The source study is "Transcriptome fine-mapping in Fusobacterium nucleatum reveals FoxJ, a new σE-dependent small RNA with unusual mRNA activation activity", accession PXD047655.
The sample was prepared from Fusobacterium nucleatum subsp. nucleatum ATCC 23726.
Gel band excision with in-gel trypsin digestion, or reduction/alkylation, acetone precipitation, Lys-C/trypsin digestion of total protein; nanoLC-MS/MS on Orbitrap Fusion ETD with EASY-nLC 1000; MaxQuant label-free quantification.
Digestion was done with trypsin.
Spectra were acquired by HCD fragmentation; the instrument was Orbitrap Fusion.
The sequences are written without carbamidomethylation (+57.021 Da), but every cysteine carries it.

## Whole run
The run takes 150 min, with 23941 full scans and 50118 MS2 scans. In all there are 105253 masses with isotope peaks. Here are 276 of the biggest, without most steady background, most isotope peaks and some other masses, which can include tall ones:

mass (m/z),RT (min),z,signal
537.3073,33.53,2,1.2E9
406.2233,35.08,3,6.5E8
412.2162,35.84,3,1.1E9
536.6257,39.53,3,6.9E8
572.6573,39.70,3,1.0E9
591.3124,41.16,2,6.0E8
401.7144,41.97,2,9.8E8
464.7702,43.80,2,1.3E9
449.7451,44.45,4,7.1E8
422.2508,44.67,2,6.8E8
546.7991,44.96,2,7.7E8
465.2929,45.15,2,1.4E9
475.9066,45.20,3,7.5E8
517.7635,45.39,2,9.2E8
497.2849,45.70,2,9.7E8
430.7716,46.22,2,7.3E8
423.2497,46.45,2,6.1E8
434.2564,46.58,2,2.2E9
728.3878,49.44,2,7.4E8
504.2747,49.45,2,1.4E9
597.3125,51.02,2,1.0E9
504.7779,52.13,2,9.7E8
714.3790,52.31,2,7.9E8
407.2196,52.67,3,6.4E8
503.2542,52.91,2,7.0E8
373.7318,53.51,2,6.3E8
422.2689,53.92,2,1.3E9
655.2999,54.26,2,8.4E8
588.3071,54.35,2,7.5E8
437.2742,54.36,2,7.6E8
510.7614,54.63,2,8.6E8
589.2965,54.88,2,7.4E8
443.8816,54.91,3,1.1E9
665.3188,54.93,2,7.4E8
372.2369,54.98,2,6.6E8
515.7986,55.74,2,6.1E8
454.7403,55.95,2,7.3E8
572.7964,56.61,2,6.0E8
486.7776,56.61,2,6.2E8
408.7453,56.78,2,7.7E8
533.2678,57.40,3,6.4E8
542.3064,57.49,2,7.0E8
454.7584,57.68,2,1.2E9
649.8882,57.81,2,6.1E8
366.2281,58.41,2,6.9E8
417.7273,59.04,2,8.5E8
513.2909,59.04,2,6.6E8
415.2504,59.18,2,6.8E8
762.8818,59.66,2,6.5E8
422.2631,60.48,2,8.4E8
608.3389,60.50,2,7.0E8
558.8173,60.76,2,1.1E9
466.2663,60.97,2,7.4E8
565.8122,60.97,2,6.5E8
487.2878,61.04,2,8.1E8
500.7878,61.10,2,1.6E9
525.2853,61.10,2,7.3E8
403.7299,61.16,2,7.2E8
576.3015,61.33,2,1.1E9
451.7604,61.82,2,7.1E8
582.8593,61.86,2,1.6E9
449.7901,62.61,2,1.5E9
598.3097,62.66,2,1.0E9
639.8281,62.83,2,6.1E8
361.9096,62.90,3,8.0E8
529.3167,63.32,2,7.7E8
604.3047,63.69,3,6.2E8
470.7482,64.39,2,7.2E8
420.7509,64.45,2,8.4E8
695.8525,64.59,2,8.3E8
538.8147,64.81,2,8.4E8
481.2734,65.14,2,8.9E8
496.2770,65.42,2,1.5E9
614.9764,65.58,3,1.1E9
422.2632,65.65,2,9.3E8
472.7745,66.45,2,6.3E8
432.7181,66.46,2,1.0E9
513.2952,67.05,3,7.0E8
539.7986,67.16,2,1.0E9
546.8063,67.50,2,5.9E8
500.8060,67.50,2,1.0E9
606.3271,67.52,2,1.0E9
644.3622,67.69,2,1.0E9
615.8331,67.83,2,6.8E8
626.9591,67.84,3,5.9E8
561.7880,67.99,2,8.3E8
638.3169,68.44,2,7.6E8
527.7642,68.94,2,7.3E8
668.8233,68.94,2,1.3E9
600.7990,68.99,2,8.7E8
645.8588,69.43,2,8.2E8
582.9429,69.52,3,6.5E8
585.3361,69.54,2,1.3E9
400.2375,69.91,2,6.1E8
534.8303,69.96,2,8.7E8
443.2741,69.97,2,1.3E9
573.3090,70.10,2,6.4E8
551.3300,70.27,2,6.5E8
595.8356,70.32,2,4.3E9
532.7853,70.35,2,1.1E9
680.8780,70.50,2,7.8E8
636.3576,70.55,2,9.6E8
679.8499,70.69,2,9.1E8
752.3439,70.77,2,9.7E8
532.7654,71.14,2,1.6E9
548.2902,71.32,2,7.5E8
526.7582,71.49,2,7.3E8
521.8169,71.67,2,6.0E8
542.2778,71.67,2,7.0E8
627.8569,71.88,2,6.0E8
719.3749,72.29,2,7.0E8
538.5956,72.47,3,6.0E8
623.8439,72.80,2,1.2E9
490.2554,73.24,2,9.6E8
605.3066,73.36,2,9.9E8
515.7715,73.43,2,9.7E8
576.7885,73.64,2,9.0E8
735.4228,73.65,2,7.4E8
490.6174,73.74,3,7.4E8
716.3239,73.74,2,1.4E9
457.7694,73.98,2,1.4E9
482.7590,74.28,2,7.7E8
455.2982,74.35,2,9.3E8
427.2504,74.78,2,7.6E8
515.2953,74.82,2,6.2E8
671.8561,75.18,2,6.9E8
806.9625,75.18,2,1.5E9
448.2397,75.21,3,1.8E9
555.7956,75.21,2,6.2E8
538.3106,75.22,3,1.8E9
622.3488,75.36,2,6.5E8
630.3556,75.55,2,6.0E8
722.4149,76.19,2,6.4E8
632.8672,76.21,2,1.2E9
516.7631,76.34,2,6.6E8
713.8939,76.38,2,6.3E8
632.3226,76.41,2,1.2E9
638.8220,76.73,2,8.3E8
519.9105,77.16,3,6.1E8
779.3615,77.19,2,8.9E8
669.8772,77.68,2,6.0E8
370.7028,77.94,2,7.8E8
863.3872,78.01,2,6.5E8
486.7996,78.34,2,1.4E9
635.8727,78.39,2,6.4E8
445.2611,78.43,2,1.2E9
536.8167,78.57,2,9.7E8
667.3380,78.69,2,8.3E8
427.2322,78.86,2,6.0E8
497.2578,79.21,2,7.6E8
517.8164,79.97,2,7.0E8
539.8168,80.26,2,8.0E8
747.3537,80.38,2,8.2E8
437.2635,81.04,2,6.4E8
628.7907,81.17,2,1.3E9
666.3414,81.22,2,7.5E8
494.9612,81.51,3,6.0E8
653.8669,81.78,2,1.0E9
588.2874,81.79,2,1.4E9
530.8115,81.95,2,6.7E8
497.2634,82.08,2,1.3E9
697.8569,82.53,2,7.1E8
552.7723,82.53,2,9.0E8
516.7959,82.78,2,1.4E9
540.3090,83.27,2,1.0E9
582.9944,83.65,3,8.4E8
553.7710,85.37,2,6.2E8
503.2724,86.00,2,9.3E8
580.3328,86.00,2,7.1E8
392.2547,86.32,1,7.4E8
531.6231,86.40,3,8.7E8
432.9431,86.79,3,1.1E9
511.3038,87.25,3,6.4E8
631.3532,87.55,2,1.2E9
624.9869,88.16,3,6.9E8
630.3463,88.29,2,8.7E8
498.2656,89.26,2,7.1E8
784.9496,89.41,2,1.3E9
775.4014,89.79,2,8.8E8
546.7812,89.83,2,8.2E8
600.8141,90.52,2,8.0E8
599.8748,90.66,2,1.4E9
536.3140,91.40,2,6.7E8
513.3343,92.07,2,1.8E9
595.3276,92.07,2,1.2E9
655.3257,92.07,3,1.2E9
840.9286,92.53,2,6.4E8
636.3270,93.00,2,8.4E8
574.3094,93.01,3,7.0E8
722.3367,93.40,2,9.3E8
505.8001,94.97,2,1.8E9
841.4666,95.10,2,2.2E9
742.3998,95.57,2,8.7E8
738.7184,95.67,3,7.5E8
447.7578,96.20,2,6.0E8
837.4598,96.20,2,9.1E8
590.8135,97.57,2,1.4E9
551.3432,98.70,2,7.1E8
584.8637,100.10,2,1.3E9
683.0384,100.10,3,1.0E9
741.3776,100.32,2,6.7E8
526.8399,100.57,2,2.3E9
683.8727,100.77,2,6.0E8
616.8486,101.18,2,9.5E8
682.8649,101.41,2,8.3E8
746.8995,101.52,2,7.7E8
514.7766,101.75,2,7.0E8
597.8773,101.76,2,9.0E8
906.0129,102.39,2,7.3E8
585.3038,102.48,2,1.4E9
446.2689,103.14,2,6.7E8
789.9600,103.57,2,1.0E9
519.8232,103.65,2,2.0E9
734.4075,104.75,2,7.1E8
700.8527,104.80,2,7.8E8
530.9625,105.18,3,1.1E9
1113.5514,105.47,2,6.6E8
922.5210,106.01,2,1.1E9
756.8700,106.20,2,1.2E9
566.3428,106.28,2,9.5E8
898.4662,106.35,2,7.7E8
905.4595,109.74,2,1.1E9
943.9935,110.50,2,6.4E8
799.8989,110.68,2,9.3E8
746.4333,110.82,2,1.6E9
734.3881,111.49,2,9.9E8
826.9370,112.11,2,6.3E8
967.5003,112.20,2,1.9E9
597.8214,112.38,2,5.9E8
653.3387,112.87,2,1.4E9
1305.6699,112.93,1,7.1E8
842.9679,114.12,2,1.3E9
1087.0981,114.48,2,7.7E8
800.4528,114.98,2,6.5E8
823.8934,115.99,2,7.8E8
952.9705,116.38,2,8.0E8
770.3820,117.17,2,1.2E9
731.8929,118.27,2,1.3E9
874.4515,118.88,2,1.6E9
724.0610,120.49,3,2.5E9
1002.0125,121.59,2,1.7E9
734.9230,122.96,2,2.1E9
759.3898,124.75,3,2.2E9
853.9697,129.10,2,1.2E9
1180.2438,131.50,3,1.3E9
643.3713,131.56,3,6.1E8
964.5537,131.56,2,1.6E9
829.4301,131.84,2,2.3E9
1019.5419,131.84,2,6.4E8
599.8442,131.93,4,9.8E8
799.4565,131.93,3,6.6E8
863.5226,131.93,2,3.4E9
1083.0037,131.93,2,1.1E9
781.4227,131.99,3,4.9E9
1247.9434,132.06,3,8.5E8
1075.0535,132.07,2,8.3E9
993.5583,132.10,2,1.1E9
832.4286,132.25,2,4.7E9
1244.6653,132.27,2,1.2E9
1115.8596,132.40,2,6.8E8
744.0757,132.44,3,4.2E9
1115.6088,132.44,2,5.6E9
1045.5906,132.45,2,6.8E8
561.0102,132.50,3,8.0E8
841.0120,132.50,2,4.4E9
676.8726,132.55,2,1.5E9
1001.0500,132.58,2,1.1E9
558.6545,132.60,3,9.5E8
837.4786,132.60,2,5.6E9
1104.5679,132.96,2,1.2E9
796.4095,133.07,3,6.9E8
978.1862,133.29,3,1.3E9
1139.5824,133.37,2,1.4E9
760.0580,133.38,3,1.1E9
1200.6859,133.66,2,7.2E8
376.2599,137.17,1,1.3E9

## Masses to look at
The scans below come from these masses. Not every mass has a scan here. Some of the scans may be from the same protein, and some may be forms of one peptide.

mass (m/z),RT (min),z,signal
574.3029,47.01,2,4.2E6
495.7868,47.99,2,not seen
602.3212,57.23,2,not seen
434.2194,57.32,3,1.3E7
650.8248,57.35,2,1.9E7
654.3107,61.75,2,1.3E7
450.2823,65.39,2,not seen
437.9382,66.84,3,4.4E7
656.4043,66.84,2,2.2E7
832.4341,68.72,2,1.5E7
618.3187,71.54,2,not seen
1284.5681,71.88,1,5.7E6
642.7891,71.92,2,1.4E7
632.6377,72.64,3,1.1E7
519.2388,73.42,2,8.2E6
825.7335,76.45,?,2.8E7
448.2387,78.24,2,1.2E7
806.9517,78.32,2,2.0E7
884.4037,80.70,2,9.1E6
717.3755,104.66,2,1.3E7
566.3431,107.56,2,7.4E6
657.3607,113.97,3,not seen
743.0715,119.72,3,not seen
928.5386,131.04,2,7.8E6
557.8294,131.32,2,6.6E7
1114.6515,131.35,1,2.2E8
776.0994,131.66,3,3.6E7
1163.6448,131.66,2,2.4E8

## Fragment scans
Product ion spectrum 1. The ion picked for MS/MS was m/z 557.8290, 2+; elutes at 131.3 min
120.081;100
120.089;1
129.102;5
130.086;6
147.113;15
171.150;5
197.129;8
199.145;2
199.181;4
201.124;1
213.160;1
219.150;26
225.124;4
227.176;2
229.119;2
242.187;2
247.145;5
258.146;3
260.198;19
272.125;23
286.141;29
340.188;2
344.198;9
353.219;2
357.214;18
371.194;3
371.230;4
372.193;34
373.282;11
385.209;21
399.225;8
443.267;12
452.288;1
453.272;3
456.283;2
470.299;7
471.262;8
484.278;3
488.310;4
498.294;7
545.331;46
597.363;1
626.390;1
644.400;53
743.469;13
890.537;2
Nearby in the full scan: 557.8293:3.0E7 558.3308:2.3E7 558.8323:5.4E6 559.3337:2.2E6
Fragment ions:
* 120.081 = imm. F
* 644.400 = y_6
* 545.331 = y_5
* 372.193 = b_3
* 286.141 = internal-GDL
* 219.150 = internal-FV-CO
* 272.125 = internal-VGD
* 385.209 = internal-VGDL
* 260.198 = y_2
* 147.113 = y_1
* 743.469 = y_7
* 443.267 = a_4
* 373.282 = y_3
* 344.198 = a_3
* 399.225 = internal-GDLI
* 197.129 = a_2
* 471.262 = b_4
* 470.299 = y_4-H2O
* 130.086 = y_1-NH3
* 129.102 = y_1-H2O
* 247.145 = internal-FV
* 171.150 = internal-VV-CO
* 199.181 = internal-LI-CO
* 488.310 = y_4
* 225.124 = b_2
* 371.194 = internal-VVGD
* 242.187 = y_2-H2O
* 227.176 = internal-LI
* 199.145 = internal-VV
* 229.119 = internal-DL
* 890.537 = y_8
* 201.124 = internal-DL-CO
* 626.390 = y_6-H2O
Candidates:
#1 (pyro)-QLFVVGDLIK: almost certain
From: Large ribosomal subunit protein uL4 (rplD, Q8RIF6)

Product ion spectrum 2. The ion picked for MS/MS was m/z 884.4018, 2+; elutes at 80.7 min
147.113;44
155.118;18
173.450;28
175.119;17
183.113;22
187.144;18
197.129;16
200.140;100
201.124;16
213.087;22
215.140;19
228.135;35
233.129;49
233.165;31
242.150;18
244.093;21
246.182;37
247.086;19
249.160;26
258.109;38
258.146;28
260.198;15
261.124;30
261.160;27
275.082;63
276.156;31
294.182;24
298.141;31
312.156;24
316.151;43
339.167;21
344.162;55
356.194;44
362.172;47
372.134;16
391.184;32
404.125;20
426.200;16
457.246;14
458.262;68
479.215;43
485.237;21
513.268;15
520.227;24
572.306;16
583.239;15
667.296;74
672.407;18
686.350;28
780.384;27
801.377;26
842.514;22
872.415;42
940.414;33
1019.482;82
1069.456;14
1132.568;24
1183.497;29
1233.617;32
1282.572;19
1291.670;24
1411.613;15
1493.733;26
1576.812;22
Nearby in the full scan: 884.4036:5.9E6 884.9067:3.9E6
Fragment ions:
* 1019.482 = y_9
* 458.262 = y_4
* 275.082 = b_2
* 344.162 = internal-PYT-H2O
* 362.172 = internal-PYT
* 147.113 = y_1
* 872.415 = y_8
* 246.182 = y_2
* 1233.617 = y_11
* 686.350 = y_6
* 1493.733 = y_13
* 801.377 = y_7
* 312.156 = internal-PDV
* 1132.568 = y_10
* 247.086 = a_2
* 372.134 = b_3
* 572.306 = y_5
* 426.200 = internal-NPDV
Candidates:
#1 NCPYTIFADNNPDVK: almost certain
From: Dihydrofolate synthase/folylpolyglutamate synthase (folC, D5RA58)
Likely co-fragmented peptide: NLQEVNECIFEDEK (2+, m/z 883.90): b_2 228.135, y_2 276.156, b_3 356.194, y_3 391.184, b_4 485.237, y_4 520.227, y_5 667.296, y_6 780.384, y_7 940.414, y_8 1069.456, y_9 1183.497, y_10 1282.572, y_11 1411.613

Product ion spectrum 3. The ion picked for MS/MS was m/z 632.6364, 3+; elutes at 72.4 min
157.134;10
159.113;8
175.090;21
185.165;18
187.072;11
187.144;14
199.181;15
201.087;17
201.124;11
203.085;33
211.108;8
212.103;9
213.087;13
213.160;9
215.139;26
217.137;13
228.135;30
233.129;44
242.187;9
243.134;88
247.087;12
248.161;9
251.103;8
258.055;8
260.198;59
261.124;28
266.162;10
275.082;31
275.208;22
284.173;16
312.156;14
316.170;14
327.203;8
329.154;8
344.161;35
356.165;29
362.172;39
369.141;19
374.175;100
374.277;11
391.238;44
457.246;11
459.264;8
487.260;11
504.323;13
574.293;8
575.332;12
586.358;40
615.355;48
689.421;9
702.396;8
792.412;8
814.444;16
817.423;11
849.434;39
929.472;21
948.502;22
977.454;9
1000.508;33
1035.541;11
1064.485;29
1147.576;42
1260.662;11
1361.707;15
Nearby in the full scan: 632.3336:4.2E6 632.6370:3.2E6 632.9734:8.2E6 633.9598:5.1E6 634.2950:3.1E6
Against scan 2, this peptide measures about 128.10 Da heavier. Shared peaks include scan 2's b_2. Moved by the same mass: that scan's y_1 to 275.208 (y_2 here), y_2 to 374.277 (y_3 here), y_4 to 586.358 (y_5 here), y_6 to 814.444 (y_7 here), y_7 to 929.472 (y_8 here).
Fragment ions:
* 1147.576 = y_10
* 586.358 = y_5
* 1000.508 = y_9
* 275.082 = b_2
* 275.208 = y_2
* 929.472 = y_8
* 814.444 = y_7
* 1361.707 = y_12
* 247.087 = a_2
* 1260.662 = y_11
* 374.277 = y_3
* 574.293 = y_10^2+
* 258.055 = b_2-NH3
Candidates:
#1 NCPYTIFADNNPDVKK: almost certain
From: Dihydrofolate synthase/folylpolyglutamate synthase (folC, D5RA58)

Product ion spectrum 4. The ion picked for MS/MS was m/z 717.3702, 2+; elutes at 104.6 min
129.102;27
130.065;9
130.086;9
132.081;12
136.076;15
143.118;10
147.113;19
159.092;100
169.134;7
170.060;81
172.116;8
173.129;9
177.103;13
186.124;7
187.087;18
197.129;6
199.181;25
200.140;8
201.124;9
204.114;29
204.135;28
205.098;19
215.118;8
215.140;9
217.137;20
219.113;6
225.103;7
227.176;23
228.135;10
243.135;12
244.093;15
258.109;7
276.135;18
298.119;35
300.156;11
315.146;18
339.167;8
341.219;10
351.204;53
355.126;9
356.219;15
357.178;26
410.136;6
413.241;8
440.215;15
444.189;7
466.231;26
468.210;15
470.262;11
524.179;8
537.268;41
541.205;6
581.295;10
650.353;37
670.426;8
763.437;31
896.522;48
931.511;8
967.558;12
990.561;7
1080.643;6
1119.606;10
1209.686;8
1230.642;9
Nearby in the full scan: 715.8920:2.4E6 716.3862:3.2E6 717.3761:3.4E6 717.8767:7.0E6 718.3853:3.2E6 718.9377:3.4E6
Fragment ions:
* 159.092 = imm. W
* 351.204 = y_3
* 537.268 = y_5
* 650.353 = y_6
* 298.119 = b_2-NH3
* 763.437 = y_7
* 204.135 = y_2
* 129.102 = y_1-H2O
* 357.178 = internal-ENI
* 466.231 = y_4
* 147.113 = y_1
* 315.146 = b_2
* 300.156 = internal-IAD
* 470.262 = internal-ENII
* 341.219 = internal-NII
* 1119.606 = y_10
* 130.086 = y_1-NH3
* 1230.642 = y_11-NH3
* 339.167 = internal-ENI-H2O
* 413.241 = internal-IIAD
* 186.124 = y_2-H2O
* 990.561 = y_9
* 444.189 = b_3
* 541.205 = b_4-NH3
Candidates:
#1 WQENIIIADFGK: highly likely
From: Uncharacterized protein (HMPREF0397_1320, D5RDN5)

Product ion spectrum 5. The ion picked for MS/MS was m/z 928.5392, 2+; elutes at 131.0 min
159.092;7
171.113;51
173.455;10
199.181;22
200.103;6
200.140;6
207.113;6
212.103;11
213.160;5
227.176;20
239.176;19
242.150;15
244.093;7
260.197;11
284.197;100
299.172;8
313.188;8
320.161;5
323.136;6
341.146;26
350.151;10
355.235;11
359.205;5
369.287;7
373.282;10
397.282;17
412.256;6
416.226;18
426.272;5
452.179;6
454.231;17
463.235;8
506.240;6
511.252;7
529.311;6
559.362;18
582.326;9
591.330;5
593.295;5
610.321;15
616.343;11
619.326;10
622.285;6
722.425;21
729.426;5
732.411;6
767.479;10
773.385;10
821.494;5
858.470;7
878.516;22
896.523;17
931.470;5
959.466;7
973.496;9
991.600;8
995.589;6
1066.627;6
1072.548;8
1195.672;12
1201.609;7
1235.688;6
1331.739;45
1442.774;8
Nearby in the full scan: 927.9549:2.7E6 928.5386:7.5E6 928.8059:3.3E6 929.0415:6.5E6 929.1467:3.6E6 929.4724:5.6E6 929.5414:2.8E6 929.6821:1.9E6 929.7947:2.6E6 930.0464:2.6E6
Fragment ions:
* 284.197 = b_3
* 171.113 = b_2
* 1331.739 = y_11
* 341.146 = internal-PNE
* 199.181 = internal-IL-CO
* 878.516 = y_7
* 722.425 = y_5
* 227.176 = internal-IL
* 559.362 = y_4
* 397.282 = b_4
* 454.231 = internal-PNEI
* 242.150 = internal-LQ
* 610.321 = internal-PNEIGV
* 260.197 = y_2
* 355.235 = internal-ILQ
* 212.103 = internal-PN
* 350.151 = internal-YW
* 373.282 = y_3
* 991.600 = y_8
* 463.235 = internal-YWL
* 1442.774 = y_12-NH3
* 244.093 = internal-NE
* 369.287 = a_4
* 511.252 = internal-PNEIG
* 159.092 = imm. W
* 506.240 = internal-GVYW
* 323.136 = internal-PNE-H2O
* 821.494 = y_6
* 213.160 = internal-VI
* 320.161 = internal-GVY
Candidates:
#1 AVILQPNEIGVYWLLK: almost certain
From: Large ribosomal subunit protein uL4 (rplD, Q8RIF6)

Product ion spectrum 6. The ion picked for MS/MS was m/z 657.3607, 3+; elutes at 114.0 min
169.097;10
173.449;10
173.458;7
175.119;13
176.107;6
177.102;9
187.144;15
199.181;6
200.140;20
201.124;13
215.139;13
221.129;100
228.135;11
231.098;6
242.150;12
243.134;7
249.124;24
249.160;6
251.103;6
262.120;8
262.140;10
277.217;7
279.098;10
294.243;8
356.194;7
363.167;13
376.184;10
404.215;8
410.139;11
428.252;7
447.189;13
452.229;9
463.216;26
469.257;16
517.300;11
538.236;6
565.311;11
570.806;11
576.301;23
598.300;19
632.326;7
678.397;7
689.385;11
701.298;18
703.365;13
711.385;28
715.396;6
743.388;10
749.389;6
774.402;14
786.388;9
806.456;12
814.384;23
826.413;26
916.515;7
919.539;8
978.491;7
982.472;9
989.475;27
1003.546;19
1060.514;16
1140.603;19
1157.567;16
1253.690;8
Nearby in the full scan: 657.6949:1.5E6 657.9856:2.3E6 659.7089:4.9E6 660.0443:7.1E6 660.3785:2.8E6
Fragment ions:
* 221.129 = a_2
* 463.216 = y_4
* 249.124 = b_2
* 576.301 = y_5
* 1003.546 = y_9
* 1140.603 = y_10
* 363.167 = b_3
* 242.150 = internal-LAG
* 689.385 = y_6
* 570.806 = y_10^2+
* 376.184 = y_3
* 262.140 = y_2
* 452.229 = internal-IHSN
* 1253.690 = y_11
* 916.515 = y_8
* 356.194 = internal-NLAG
* 428.252 = internal-SNII
Candidates:
#1 TFNLAGLIHSNIIISNDK: almost certain
From: cysteine-S-conjugate beta-lyase (hly, D5RAN2)
Likely co-fragmented peptide: KYMDYLPAYDLEFFR (3+, m/z 657.65): y_1 175.119, y_3 469.257, b_4 538.236, y_4 598.300, b_5 701.298, y_5 711.385, b_6 814.384, y_6 826.413, b_8 982.472, y_7 989.475, y_8 1060.514, y_9 1157.567

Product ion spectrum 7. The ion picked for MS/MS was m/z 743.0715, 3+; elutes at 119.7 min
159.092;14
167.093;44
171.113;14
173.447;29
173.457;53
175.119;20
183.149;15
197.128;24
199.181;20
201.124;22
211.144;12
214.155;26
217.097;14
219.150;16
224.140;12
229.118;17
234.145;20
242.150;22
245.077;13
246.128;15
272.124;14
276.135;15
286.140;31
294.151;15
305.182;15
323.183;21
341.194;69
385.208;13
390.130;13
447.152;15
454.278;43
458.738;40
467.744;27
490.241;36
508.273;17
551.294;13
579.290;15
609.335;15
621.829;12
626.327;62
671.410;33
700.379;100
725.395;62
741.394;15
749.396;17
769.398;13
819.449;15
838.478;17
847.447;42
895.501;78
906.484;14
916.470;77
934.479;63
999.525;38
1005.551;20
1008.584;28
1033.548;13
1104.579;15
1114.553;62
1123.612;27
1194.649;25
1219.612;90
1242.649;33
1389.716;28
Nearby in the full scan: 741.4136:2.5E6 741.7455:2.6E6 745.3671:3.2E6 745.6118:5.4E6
Fragment ions:
* 1114.553 = y_9
* 999.525 = y_8
* 1242.649 = y_10
* 214.155 = a_2
* 242.150 = b_2
* 175.119 = y_1
* 609.335 = y_5
* 741.394 = b_7-H2O
* 621.829 = y_10^2+
* 224.140 = b_2-H2O
Candidates:
#1 QLFVVGDLIKDYNLYLSAR: highly likely
From: Large ribosomal subunit protein uL4 (rplD, Q8RIF6)

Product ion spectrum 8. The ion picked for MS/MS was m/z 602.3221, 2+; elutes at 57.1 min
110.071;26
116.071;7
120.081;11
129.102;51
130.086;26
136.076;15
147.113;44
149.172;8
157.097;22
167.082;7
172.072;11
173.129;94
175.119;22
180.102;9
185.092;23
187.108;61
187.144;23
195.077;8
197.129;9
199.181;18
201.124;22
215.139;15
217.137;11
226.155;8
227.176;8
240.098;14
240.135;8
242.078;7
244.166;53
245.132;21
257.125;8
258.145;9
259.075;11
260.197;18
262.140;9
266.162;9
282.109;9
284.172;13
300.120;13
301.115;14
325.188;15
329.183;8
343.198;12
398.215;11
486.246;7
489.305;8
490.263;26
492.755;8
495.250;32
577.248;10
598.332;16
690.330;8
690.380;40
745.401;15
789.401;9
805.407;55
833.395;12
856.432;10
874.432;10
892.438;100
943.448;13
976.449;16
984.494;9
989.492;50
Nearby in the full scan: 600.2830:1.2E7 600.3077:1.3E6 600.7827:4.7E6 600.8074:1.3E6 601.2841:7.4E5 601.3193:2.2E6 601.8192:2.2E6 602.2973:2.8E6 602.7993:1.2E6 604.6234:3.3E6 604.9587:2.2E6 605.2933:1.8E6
Fragment ions:
* 173.129 = a_2
* 129.102 = y_1-H2O
* 147.113 = y_1
* 110.071 = imm. H
* 130.086 = y_1-NH3
* 201.124 = b_2
* 598.332 = y_5
* 745.401 = y_6
* 284.172 = y_2
* 398.215 = y_3
* 120.081 = imm. F
* 856.432 = y_7-NH3
* 984.494 = y_8-NH3
* 266.162 = y_2-H2O
* 329.183 = b_3
Candidates:
#1 SIQQFSLNHK isolated at M+2: almost certain
From: Uncharacterized protein (HMPREF0397_1320, D5RDN5)

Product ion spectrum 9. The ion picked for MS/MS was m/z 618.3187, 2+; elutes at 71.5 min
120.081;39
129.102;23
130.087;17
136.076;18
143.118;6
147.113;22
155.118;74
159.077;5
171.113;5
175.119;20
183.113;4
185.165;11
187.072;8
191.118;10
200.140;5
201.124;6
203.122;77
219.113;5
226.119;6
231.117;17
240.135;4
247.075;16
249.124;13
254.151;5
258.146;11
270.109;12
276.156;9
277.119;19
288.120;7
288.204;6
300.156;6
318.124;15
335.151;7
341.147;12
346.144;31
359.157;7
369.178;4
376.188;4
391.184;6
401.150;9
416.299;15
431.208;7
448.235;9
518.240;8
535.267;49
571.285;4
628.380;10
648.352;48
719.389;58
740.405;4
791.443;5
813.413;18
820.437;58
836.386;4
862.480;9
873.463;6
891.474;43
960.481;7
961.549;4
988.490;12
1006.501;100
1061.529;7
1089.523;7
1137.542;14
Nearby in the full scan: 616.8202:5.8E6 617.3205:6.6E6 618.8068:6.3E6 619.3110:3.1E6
Fragment ions:
* 120.081 = imm. F
* 129.102 = y_1-H2O
* 147.113 = y_1
* 813.413 = b_7
* 130.087 = y_1-NH3
* 258.146 = y_2-H2O
* 276.156 = y_2
* 1061.529 = a_9
* 960.481 = b_8
* 1089.523 = b_9
* 571.285 = b_5
Candidates:
#1 DGELRIEFEK: highly likely
From: Uncharacterized protein (HMPREF0397_1320, D5RDN5)

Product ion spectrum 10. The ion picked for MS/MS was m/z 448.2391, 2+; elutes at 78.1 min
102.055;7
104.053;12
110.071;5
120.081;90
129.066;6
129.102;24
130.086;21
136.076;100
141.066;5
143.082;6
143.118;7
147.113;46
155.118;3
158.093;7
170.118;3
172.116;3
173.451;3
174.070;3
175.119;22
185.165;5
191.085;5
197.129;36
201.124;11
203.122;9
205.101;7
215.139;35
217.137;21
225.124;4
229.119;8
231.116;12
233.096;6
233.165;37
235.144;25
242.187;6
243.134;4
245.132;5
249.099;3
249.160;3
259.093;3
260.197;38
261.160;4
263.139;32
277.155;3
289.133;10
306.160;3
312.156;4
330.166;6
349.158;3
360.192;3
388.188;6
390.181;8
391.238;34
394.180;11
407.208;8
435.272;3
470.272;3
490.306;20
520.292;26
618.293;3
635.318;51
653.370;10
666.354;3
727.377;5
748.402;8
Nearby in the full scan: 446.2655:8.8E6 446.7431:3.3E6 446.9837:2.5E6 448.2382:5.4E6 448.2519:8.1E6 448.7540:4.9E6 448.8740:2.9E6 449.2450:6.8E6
Fragment ions:
* 120.081 = imm. F
* 635.318 = y_5
* 233.165 = a_2
* 520.292 = y_4
* 175.119 = y_1
* 104.053 = imm. M
* 289.133 = y_2-NH3
* 748.402 = y_6
* 407.208 = y_3
* 390.181 = y_3-NH3
* 158.093 = y_1-NH3
* 330.166 = internal-DIT
* 312.156 = internal-DIT-H2O
* 261.160 = b_2
* 306.160 = y_2
* 618.293 = y_5-NH3
Candidates:
#1 FIDITMR: almost certain
From: Uncharacterized protein (HMPREF0397_1320, D5RDN5)

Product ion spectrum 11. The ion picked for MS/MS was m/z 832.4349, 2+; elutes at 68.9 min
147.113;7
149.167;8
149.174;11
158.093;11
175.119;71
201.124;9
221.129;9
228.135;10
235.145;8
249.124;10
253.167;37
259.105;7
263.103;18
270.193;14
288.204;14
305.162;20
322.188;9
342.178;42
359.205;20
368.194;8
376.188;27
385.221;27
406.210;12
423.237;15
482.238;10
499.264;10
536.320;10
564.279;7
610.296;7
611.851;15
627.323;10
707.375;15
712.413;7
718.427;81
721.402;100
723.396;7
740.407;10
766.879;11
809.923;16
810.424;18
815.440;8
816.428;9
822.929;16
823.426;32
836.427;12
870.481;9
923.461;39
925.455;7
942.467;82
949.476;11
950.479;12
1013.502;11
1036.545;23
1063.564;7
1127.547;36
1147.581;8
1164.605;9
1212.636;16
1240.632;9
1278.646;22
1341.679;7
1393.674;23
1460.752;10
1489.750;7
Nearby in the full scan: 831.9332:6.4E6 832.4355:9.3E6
Fragment ions:
* 721.402 = y_6
* 942.467 = b_8
* 175.119 = y_1
* 923.461 = y_8
* 253.167 = b_2-NH3
* 1127.547 = b_10
* 823.426 = precursor-NH3^2+
* 385.221 = b_3
* 1036.545 = y_9
* 1393.674 = y_12
* 1278.646 = y_11
* 305.162 = y_2-NH3
* 1212.636 = a_11
* 822.929 = precursor-H2O^2+
* 423.237 = y_3
* 270.193 = b_2
* 836.427 = y_7
* 406.210 = y_3-NH3
* 1013.502 = b_9
* 766.879 = y_13-NH3^2+
* 158.093 = y_1-NH3
* 249.124 = internal-TF
* 482.238 = b_4-NH3
* 228.135 = internal-NI
* 499.264 = b_4
* 536.320 = y_4
* 740.407 = b_6
* 627.323 = b_5
* 322.188 = y_2
* 221.129 = internal-TF-CO
* 201.124 = internal-LS
* 1164.605 = y_10
* 1240.632 = b_11
* 368.194 = b_3-NH3
* 1147.581 = y_10-NH3
* 1341.679 = b_12
* 712.413 = a_6
* 564.279 = b_10^2+
* 610.296 = b_5-NH3
Candidates:
#1 IRDNQLSDANITFR isolated at M+1: highly likely
From: 7TM-HD extracellular (HMPREF0397_0582, D5RBJ7)

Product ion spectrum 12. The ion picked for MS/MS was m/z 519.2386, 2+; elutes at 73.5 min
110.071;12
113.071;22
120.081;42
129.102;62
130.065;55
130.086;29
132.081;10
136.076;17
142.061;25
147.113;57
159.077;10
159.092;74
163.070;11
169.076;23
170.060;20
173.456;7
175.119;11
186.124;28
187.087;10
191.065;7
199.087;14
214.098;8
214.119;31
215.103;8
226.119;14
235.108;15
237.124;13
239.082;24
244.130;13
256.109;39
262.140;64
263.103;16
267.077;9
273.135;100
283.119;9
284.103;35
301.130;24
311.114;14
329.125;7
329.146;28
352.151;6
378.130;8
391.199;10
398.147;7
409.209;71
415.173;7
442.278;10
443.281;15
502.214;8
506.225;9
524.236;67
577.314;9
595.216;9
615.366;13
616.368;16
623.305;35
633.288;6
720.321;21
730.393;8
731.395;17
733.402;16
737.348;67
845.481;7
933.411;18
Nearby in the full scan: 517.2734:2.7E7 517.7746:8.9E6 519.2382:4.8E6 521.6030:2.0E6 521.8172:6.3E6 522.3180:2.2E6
Fragment ions:
* 273.135 = a_2
* 159.092 = imm. W
* 409.209 = y_3
* 737.348 = y_6
* 524.236 = y_4
* 262.140 = y_2
* 129.102 = y_1-H2O
* 147.113 = y_1
* 120.081 = imm. F
* 623.305 = y_5
* 284.103 = b_2-NH3
* 214.119 = internal-NV
* 130.086 = y_1-NH3
* 329.146 = internal-NVD
* 186.124 = internal-NV-CO
* 301.130 = b_2
* 720.321 = y_6-NH3
* 263.103 = internal-DF
* 235.108 = internal-DF-CO
* 244.130 = y_2-H2O
* 391.199 = y_3-H2O
* 283.119 = b_2-H2O
* 506.225 = y_4-H2O
* 378.130 = internal-DFD
* 215.103 = internal-VD
* 415.173 = b_3
* 398.147 = b_3-NH3
Candidates:
#1 NWNVDFDK: almost certain
From: Uncharacterized protein (HMPREF0397_1320, D5RDN5)

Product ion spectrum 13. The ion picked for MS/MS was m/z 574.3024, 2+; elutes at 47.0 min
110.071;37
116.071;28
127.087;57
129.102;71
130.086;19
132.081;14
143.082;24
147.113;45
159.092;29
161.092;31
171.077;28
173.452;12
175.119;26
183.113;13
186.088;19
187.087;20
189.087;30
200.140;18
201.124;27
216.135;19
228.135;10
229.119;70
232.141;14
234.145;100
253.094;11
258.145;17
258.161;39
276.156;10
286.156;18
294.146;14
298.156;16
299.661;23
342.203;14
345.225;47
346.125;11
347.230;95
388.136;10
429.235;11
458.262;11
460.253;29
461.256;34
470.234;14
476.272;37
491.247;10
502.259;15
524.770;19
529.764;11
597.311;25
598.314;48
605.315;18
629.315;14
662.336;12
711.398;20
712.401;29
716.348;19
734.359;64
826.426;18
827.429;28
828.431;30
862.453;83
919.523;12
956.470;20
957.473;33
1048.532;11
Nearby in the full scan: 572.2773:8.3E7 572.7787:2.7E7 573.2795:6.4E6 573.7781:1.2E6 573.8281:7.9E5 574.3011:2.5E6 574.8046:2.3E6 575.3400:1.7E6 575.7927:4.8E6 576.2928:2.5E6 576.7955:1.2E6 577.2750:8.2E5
Fragment ions:
* 234.145 = y_2
* 347.230 = y_3
* 862.453 = y_7
* 129.102 = y_1-H2O
* 734.359 = y_6
* 147.113 = y_1
* 258.161 = a_2
* 476.272 = y_4
* 159.092 = imm. W
* 716.348 = y_6-H2O
* 216.135 = y_2-H2O
* 130.086 = y_1-NH3
* 524.770 = y_8^2+
* 605.315 = y_5
* 286.156 = b_2
* 458.262 = y_4-H2O
* 1048.532 = y_8
* 388.136 = internal-EEE
Candidates:
#1 VWKEEELSK: almost certain
From: cysteine-S-conjugate beta-lyase (hly, D5RAN2)

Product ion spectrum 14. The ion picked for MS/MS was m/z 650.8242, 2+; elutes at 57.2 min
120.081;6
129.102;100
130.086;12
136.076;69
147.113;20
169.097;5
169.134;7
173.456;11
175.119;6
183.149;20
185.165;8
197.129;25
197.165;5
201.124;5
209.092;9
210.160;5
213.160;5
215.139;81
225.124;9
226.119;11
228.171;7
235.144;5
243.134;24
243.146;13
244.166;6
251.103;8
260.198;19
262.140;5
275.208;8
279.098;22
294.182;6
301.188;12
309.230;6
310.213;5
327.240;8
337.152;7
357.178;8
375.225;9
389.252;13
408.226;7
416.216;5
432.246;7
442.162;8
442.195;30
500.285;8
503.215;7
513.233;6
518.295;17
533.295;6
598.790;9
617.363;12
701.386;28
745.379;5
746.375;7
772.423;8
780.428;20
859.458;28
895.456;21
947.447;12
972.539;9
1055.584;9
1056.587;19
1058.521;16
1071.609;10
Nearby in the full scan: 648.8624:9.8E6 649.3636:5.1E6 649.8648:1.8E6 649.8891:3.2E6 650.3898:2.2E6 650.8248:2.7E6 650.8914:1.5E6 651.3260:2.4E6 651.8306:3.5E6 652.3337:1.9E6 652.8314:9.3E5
Fragment ions:
* 129.102 = y_1-H2O
* 215.139 = a_2
* 136.076 = imm. Y
* 243.134 = b_2
* 895.456 = y_7
* 780.428 = y_6
* 147.113 = y_1
* 518.295 = y_4
* 1058.521 = y_8
* 389.252 = y_3
* 617.363 = y_5
* 130.086 = y_1-NH3
* 225.124 = b_2-H2O
* 442.162 = internal-YDY
* 275.208 = y_2
* 500.285 = y_4-H2O
* 503.215 = b_4-H2O
Candidates:
#1 ELYDYVENKK: almost certain
From: Dihydrofolate synthase/folylpolyglutamate synthase (folC, D5RA58)
Likely co-fragmented peptide: KVVISAPATGDLK (2+, m/z 649.89): b_2 228.171, y_2 260.198, b_3 327.240, y_3 375.225, y_4 432.246, y_5 533.295, y_7 701.386, y_8 772.423, y_9 859.458, y_10 972.539, y_11 1071.609

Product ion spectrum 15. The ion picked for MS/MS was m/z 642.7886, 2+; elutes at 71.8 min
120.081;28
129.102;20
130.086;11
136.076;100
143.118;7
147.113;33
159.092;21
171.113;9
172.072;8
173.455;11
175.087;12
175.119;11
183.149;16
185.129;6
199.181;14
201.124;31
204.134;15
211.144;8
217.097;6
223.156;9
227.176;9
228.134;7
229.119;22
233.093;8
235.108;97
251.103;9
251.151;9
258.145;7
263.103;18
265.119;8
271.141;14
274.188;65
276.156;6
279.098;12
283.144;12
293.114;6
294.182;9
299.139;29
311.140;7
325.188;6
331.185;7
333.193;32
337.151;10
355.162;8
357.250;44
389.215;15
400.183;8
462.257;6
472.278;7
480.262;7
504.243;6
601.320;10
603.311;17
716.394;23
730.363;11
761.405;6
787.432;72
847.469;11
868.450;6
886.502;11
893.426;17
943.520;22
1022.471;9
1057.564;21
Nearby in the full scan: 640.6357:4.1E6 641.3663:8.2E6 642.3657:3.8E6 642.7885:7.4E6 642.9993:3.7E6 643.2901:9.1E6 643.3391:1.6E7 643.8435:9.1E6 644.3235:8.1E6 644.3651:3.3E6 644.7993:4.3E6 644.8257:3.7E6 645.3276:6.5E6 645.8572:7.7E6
Fragment ions:
* 136.076 = imm. Y
* 235.108 = a_2
* 357.250 = y_3
* 147.113 = y_1
* 120.081 = imm. F
* 129.102 = y_1-H2O
* 263.103 = b_2
* 893.426 = y_7
* 130.086 = y_1-NH3
* 730.363 = y_6
* 601.320 = y_5
* 1022.471 = y_8
* 472.278 = y_4
Candidates:
#1 DFEYEEDPIK: highly likely
From: Dihydrofolate synthase/folylpolyglutamate synthase (folC, D5RA58)
Likely co-fragmented peptide: VENGVALVDDVR (2+, m/z 643.34): y_1 175.119, b_2 229.119, y_2 274.188, y_3 389.215, b_4 400.183, y_4 504.243, y_5 603.311, y_6 716.394, y_7 787.432, y_8 886.502, y_9 943.520, y_10 1057.564

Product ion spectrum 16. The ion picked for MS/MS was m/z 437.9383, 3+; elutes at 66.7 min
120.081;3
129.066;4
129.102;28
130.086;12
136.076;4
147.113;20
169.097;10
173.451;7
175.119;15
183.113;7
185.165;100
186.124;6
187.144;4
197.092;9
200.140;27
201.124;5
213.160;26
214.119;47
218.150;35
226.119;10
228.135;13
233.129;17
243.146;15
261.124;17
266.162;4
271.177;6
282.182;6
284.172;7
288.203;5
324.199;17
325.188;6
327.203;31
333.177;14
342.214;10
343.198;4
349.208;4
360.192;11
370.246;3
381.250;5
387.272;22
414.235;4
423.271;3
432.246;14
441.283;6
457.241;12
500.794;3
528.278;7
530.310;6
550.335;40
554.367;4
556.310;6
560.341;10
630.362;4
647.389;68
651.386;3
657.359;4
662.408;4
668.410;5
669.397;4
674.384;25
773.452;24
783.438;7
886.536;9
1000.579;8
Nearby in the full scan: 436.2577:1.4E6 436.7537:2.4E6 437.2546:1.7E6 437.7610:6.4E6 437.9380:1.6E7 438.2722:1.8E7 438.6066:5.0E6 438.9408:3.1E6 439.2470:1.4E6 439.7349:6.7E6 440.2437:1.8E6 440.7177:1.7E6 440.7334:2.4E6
Fragment ions:
* 185.165 = a_2
* 214.119 = internal-VN
* 218.150 = y_2
* 327.203 = internal-IVN
* 129.102 = y_1-H2O
* 200.140 = y_2-H2O
* 213.160 = b_2
* 674.384 = y_6
* 773.452 = y_7
* 147.113 = y_1
* 243.146 = internal-NK
* 333.177 = y_3
* 432.246 = y_4
* 130.086 = y_1-NH3
* 457.241 = internal-NKVD
* 342.214 = internal-VNK
* 560.341 = y_5
* 886.536 = y_8
* 1000.579 = y_9
* 441.283 = internal-VNKV
* 186.124 = internal-VN-CO
* 201.124 = y_2-NH3
* 343.198 = internal-KVD
* 414.235 = y_4-H2O
* 657.359 = y_6-NH3
* 500.794 = y_9^2+
Candidates:
#1 VIVNLVNKVDAK: almost certain
From: Large ribosomal subunit protein uL4 (rplD, Q8RIF6)
Likely co-fragmented peptide: AGVPYVIR (2+, m/z 437.76): b_2 129.066, y_1 175.119, b_3 228.135, y_2 288.203, b_4 325.188, y_3 387.272, y_4 550.335, y_5 647.389

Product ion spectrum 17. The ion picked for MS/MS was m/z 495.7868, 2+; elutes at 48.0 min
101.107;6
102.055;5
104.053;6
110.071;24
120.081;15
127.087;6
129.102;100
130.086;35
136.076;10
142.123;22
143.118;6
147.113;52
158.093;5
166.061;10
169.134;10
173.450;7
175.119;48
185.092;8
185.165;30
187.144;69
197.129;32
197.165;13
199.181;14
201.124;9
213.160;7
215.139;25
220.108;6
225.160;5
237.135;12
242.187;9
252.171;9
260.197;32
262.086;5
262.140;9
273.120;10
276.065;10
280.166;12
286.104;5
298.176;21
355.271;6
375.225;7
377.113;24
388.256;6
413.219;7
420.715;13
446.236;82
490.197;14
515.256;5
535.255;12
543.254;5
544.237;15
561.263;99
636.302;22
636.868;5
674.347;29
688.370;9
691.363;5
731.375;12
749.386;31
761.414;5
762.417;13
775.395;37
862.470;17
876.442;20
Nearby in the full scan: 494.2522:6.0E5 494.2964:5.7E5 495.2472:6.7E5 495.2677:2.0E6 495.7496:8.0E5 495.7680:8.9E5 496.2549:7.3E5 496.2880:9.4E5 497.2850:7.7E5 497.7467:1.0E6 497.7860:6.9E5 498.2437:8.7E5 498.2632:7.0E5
Fragment ions:
* 129.102 = y_1-H2O
* 147.113 = y_1
* 130.086 = y_1-NH3
* 260.197 = y_2
* 749.386 = y_6
* 377.113 = internal-TCD
* 636.302 = y_5
* 862.470 = y_7
* 490.197 = internal-ITCD
* 731.375 = b_6
* 535.255 = y_4
* 242.187 = b_2
* 375.225 = y_3
* 355.271 = b_3
* 101.107 = a_1
* 225.160 = b_2-NH3
Candidates:
#1 KLITCDLK: almost certain
From: cysteine-S-conjugate beta-lyase (hly, D5RAN2)
Likely co-fragmented peptide: ITTLDGVDR (2+, m/z 495.27): y_1 175.119, b_2 215.139, y_4 446.236, y_5 561.263, y_6 674.347, y_7 775.395, y_8 876.442

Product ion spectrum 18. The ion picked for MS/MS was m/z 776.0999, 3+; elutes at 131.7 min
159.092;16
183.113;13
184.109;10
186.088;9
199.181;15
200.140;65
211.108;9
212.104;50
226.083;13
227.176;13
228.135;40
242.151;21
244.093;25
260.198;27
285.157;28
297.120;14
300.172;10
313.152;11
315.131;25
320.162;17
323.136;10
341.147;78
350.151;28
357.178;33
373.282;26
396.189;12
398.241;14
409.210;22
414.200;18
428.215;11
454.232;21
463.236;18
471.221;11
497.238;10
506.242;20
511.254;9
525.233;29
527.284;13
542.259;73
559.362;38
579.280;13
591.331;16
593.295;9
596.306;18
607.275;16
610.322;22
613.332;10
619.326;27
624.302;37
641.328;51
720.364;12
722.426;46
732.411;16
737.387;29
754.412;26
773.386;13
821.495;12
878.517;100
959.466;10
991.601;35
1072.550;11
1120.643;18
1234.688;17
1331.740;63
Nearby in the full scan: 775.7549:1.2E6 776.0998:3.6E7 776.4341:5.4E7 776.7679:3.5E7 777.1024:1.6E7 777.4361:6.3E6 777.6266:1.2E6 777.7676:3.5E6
Compared with scan 5, the neutral mass is about 470.21 Da heavier. The peaks in common include scan 5's y_2, y_3, y_4, y_5, y_6, y_7, y_8 and y_11. Moved by the same mass: that scan's b_2 to 641.328 (b_6 here), b_3 to 754.412 (b_7 here).
Fragment ions:
* 878.517 = y_7
* 341.147 = internal-PNE
* 542.259 = b_5
* 200.140 = a_2
* 1331.740 = y_11
* 641.328 = b_6
* 212.104 = internal-PN
* 722.426 = y_5
* 228.135 = b_2
* 559.362 = y_4
* 624.302 = b_6-NH3
* 991.601 = y_8
* 357.178 = b_3
* 525.233 = b_5-NH3
* 737.387 = b_7-NH3
* 285.157 = internal-NAV
* 350.151 = internal-YW
* 260.198 = y_2
* 373.282 = y_3
* 754.412 = b_7
* 244.093 = internal-EN
* 315.131 = internal-ENA
* 610.322 = internal-PNEIGV
* 454.232 = internal-PNEI
* 242.151 = internal-LQ
* 506.242 = internal-GVYW
* 463.236 = internal-YWL
* 414.200 = internal-ENAV
* 1120.643 = y_9
* 320.162 = internal-GVY
* 1234.688 = y_10
* 159.092 = imm. W
* 199.181 = internal-IL-CO
* 297.120 = internal-ENA-H2O
* 398.241 = internal-NAVI
* 227.176 = internal-IL
* 226.083 = internal-EN-H2O
* 821.495 = y_6
* 428.215 = internal-LENA
* 471.221 = b_4
* 300.172 = internal-WL
* 323.136 = internal-PNE-H2O
* 613.332 = a_6
* 184.109 = internal-PN-CO
* 511.254 = internal-PNEIG
* 211.108 = b_2-NH3
* 186.088 = internal-NA
Candidates:
#1 NLENAVILQPNEIGVYWLLK: almost certain
From: Large ribosomal subunit protein uL4 (rplD, Q8RIF6)

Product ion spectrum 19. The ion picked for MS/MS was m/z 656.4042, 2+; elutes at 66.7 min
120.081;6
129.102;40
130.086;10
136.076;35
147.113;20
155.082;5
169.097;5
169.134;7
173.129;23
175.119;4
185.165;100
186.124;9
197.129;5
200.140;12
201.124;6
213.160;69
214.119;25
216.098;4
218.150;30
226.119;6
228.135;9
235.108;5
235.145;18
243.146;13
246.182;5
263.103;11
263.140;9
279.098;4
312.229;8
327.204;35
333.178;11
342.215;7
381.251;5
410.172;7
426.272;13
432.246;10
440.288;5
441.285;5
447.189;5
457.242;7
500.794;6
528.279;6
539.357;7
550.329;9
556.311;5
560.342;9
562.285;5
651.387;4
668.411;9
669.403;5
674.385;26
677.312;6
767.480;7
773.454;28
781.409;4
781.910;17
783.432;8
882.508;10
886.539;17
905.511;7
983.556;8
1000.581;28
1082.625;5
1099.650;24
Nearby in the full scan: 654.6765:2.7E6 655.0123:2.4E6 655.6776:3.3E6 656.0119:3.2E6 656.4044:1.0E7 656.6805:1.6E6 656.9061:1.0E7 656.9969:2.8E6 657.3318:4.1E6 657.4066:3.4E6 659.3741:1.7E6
Same neutral mass as scan 16, in a different charge state and at about the same time. Shared peaks include scan 16's y_3, y_4, y_5, y_6, y_7, y_8, y_9 and y_9^2+.
Fragment ions:
* 185.165 = a_2
* 213.160 = b_2
* 129.102 = y_1-H2O
* 327.204 = internal-IVN
* 218.150 = y_2
* 773.454 = y_7
* 1000.581 = y_9
* 674.385 = y_6
* 214.119 = internal-VN
* 1099.650 = y_10
* 147.113 = y_1
* 886.539 = y_8
* 426.272 = b_4
* 243.146 = internal-NK
* 200.140 = y_2-H2O
* 333.178 = y_3
* 432.246 = y_4
* 130.086 = y_1-NH3
* 560.342 = y_5
* 186.124 = internal-VN-CO
* 550.329 = y_10^2+
* 228.135 = internal-NL
* 312.229 = b_3
* 983.556 = y_9-NH3
* 342.215 = internal-VNK
* 457.242 = internal-NKVD
* 539.357 = b_5
* 201.124 = y_2-NH3
* 500.794 = y_9^2+
* 1082.625 = y_10-NH3
* 440.288 = internal-IVNL
* 441.285 = internal-VNKV
Candidates:
#1 VIVNLVNKVDAK: almost certain
From: Large ribosomal subunit protein uL4 (rplD, Q8RIF6)

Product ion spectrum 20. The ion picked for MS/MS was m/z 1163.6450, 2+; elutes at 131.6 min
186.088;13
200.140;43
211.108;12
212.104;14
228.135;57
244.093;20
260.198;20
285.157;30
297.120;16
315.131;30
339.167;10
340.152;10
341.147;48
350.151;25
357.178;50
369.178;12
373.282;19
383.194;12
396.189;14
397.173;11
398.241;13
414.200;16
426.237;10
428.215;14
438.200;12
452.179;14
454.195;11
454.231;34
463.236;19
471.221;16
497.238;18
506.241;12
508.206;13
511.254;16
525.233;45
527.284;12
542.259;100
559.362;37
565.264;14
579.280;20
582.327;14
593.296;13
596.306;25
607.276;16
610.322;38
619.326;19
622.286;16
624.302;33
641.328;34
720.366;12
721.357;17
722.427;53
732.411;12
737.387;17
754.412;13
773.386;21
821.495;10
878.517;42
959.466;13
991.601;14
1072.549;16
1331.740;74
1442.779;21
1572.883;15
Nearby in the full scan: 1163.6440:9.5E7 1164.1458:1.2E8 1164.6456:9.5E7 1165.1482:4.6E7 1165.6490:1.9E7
The same neutral mass as scan 18, in a different charge state and at about the same time. Shared peaks include scan 18's y_2, y_3, y_4, y_5, y_6, y_7, y_8 and y_11.
Fragment ions:
* 542.259 = b_5
* 1331.740 = y_11
* 228.135 = b_2
* 722.427 = y_5
* 357.178 = b_3
* 341.147 = internal-PNE
* 525.233 = b_5-NH3
* 200.140 = a_2
* 878.517 = y_7
* 610.322 = internal-PNEIGV
* 559.362 = y_4
* 641.328 = b_6
* 454.231 = internal-PNEI
* 624.302 = b_6-NH3
* 285.157 = internal-NAV
* 315.131 = internal-ENA
* 350.151 = internal-YW
* 1442.779 = y_12-NH3
* 244.093 = internal-EN
* 260.198 = y_2
* 463.236 = internal-YWL
* 373.282 = y_3
* 737.387 = b_7-NH3
* 414.200 = internal-ENAV
* 297.120 = internal-ENA-H2O
* 471.221 = b_4
* 511.254 = internal-PNEIG
* 1572.883 = y_13
* 428.215 = internal-LENA
* 991.601 = y_8
* 212.104 = internal-PN
* 186.088 = internal-NA
* 398.241 = internal-NAVI
* 754.412 = b_7
* 211.108 = b_2-NH3
* 506.241 = internal-GVYW
* 454.195 = b_4-NH3
* 339.167 = b_3-H2O
* 340.152 = b_3-NH3
* 821.495 = y_6
Candidates:
#1 NLENAVILQPNEIGVYWLLK: almost certain
From: Large ribosomal subunit protein uL4 (rplD, Q8RIF6)

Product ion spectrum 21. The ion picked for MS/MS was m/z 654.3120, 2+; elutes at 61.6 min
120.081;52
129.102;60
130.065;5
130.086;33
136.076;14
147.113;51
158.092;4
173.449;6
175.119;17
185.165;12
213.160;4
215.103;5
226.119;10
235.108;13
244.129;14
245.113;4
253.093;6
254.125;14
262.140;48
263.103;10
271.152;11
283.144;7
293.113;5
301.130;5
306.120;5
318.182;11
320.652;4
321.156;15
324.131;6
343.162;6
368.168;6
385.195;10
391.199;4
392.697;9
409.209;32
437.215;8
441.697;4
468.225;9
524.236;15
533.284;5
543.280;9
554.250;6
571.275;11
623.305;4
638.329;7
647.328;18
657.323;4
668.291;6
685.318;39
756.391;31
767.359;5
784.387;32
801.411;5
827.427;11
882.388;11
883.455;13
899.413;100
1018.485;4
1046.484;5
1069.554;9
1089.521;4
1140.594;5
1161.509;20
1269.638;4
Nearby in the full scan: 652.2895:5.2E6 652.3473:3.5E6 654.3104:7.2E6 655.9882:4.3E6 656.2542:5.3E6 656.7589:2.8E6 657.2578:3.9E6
Compared with scan 12, this peptide measures about 270.15 Da heavier. The peaks in common include that scan's y_1, y_2, y_3, y_4 and y_5. Moved by the same mass: scan 12's b_2 to 571.275 (b_4 here), b_3 to 685.318 (b_5 here).
Fragment ions:
* 899.413 = b_7
* 129.102 = y_1-H2O
* 120.081 = imm. F
* 147.113 = y_1
* 262.140 = y_2
* 685.318 = b_5
* 130.086 = y_1-NH3
* 784.387 = b_6
* 409.209 = y_3
* 756.391 = a_6
* 1161.509 = b_9
* 524.236 = y_4
* 254.125 = b_2-NH3
* 244.129 = y_2-H2O
* 235.108 = internal-DF-CO
* 882.388 = b_7-NH3
* 571.275 = b_4
* 271.152 = b_2
* 385.195 = b_3
* 263.103 = internal-DF
* 543.280 = a_4
* 392.697 = b_6^2+
* 668.291 = b_5-NH3
* 368.168 = b_3-NH3
* 554.250 = b_4-NH3
* 343.162 = b_5^2+
* 215.103 = internal-VD
* 767.359 = b_6-NH3
* 301.130 = internal-NW
* 1046.484 = b_8
* 657.323 = a_5
* 245.113 = y_2-NH3
* 391.199 = y_3-H2O
* 623.305 = y_5
* 441.697 = b_7-NH3^2+
* 1018.485 = a_8
Candidates:
#1 NRNWNVDFDK: almost certain
From: Uncharacterized protein (HMPREF0397_1320, D5RDN5)

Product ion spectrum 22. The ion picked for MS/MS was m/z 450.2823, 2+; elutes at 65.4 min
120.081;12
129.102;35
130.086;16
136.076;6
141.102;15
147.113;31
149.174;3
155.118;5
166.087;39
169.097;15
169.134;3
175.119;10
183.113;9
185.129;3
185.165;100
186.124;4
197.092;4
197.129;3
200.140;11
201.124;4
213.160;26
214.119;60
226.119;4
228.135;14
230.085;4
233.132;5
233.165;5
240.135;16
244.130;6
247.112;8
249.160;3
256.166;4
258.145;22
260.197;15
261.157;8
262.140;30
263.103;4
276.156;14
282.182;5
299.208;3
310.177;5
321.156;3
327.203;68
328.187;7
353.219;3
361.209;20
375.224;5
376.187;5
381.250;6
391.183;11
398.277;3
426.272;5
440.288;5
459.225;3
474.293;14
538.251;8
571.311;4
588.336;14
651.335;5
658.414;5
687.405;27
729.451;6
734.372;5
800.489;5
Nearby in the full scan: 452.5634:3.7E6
Against scan 16, the neutral mass is about 412.24 Da lighter. Recurring here: that scan's b_2 and y_1. Moved by the same mass: that scan's y_6 to 262.140 (y_2 here), y_7 to 361.209 (y_3 here), y_8 to 474.293 (y_4 here), y_9 to 588.336 (y_5 here).
Fragment ions:
* 185.165 = a_2
* 327.203 = internal-IVN
* 129.102 = y_1-H2O
* 147.113 = y_1
* 262.140 = y_2
* 687.405 = y_6
* 213.160 = b_2
* 361.209 = y_3
* 130.086 = y_1-NH3
* 588.336 = y_5
* 474.293 = y_4
* 328.187 = internal-LVN(deam)
* 244.130 = y_2-H2O
* 800.489 = y_7
* 426.272 = b_4
* 440.288 = internal-IVNL
* 571.311 = y_5-NH3
* 398.277 = a_4
Candidates:
#1 VIVNLVN(deam)K: almost certain
From: Large ribosomal subunit protein uL4 (rplD, Q8RIF6)

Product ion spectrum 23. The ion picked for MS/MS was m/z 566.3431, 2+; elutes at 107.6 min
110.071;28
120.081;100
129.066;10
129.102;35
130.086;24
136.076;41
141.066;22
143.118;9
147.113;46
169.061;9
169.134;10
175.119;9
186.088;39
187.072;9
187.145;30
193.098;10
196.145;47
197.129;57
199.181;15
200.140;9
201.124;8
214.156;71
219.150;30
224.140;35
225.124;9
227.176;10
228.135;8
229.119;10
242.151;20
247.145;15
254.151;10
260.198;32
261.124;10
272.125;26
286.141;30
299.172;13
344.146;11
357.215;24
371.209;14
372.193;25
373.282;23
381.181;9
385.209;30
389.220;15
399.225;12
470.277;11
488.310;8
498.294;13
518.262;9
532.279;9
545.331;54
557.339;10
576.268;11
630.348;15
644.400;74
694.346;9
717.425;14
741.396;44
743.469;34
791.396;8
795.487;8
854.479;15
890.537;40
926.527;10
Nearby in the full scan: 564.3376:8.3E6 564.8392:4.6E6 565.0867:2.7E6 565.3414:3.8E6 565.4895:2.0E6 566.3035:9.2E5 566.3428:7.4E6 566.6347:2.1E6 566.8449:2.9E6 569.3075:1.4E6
Against scan 1, this peptide measures about 17.03 Da heavier. The peaks in common include scan 1's y_1, y_2, y_3, y_4, y_5, y_6, y_7 and y_8. Shifted by that mass: scan 1's b_2 to 242.151, b_3 to 389.220.
Fragment ions:
* 120.081 = imm. F
* 644.400 = y_6
* 214.156 = a_2
* 545.331 = y_5
* 147.113 = y_1
* 741.396 = b_7-H2O
* 890.537 = y_8
* 224.140 = b_2-H2O
* 129.102 = y_1-H2O
* 743.469 = y_7
* 260.198 = y_2
* 219.150 = internal-FV-CO
* 286.141 = internal-GDL
* 385.209 = internal-VGDL
* 272.125 = internal-VGD
* 372.193 = b_3-NH3
* 130.086 = y_1-NH3
* 373.282 = y_3
* 242.151 = b_2
* 389.220 = b_3
* 247.145 = internal-FV
* 199.181 = internal-LI-CO
* 854.479 = b_8-H2O
* 371.209 = b_3-H2O
* 399.225 = internal-GDLI
* 470.277 = b_4-H2O
* 229.119 = internal-DL
* 557.339 = precursor-H2O^2+
* 227.176 = internal-LI
* 225.124 = b_2-NH3
* 488.310 = y_4
* 201.124 = internal-DL-CO
Candidates:
#1 QLFVVGDLIK: almost certain
From: Large ribosomal subunit protein uL4 (rplD, Q8RIF6)

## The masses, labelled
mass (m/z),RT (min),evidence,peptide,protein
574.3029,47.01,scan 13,VWKEEELSK,hly
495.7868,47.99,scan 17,KLITCDLK,hly
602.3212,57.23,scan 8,SIQQFSLNHK isolated at M+2,Uncharacterized protein (D5RDN5)
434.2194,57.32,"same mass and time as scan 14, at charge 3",ELYDYVENKK,folC
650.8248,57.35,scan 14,ELYDYVENKK,folC
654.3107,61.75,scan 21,NRNWNVDFDK,Uncharacterized protein (D5RDN5)
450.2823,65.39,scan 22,VIVNLVN(deam)K,rplD
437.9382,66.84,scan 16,VIVNLVNKVDAK,rplD
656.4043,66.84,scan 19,VIVNLVNKVDAK,rplD
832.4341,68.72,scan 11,IRDNQLSDANITFR isolated at M+1,7TM-HD extracellular (D5RBJ7)
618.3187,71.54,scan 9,DGELRIEFEK,Uncharacterized protein (D5RDN5)
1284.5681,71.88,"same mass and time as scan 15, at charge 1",DFEYEEDPIK,folC
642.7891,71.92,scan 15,DFEYEEDPIK,folC
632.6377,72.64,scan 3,NCPYTIFADNNPDVKK,folC
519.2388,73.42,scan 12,NWNVDFDK,Uncharacterized protein (D5RDN5)
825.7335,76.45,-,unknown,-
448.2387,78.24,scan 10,FIDITMR,Uncharacterized protein (D5RDN5)
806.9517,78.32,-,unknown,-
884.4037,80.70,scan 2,NCPYTIFADNNPDVK,folC
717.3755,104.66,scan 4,WQENIIIADFGK,Uncharacterized protein (D5RDN5)
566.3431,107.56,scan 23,QLFVVGDLIK,rplD
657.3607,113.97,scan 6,TFNLAGLIHSNIIISNDK,hly
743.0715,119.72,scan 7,QLFVVGDLIKDYNLYLSAR,rplD
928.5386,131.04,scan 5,AVILQPNEIGVYWLLK,rplD
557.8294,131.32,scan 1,(pyro)-QLFVVGDLIK,rplD
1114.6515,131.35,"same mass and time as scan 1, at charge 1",(pyro)-QLFVVGDLIK,rplD
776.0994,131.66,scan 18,NLENAVILQPNEIGVYWLLK,rplD
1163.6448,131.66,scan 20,NLENAVILQPNEIGVYWLLK,rplD

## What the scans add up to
- Scans 1, 5, 7, 16, 18, 19, 20, 22 and 23: 6 peptides of Large ribosomal subunit protein uL4 (rplD, Q8RIF6). These scans cover residues 138-149 and 152-190 of its 209 residues.
- Scans 2, 3, 14 and 15: 4 peptides of Dihydrofolate synthase/folylpolyglutamate synthase (folC, D5RA58). These scans cover residues 190-205 and 365-384 of its 415 residues.
- Scans 4, 8, 9, 10, 12 and 21: 6 peptides of Uncharacterized protein (HMPREF0397_1320, D5RDN5). These scans cover residues 30-39, 157-173 and 189-210 of its 224 residues.
- Scans 6, 13 and 17: 3 peptides of cysteine-S-conjugate beta-lyase (hly, D5RAN2). These scans cover residues 137-144, 181-189 and 241-258 of its 398 residues.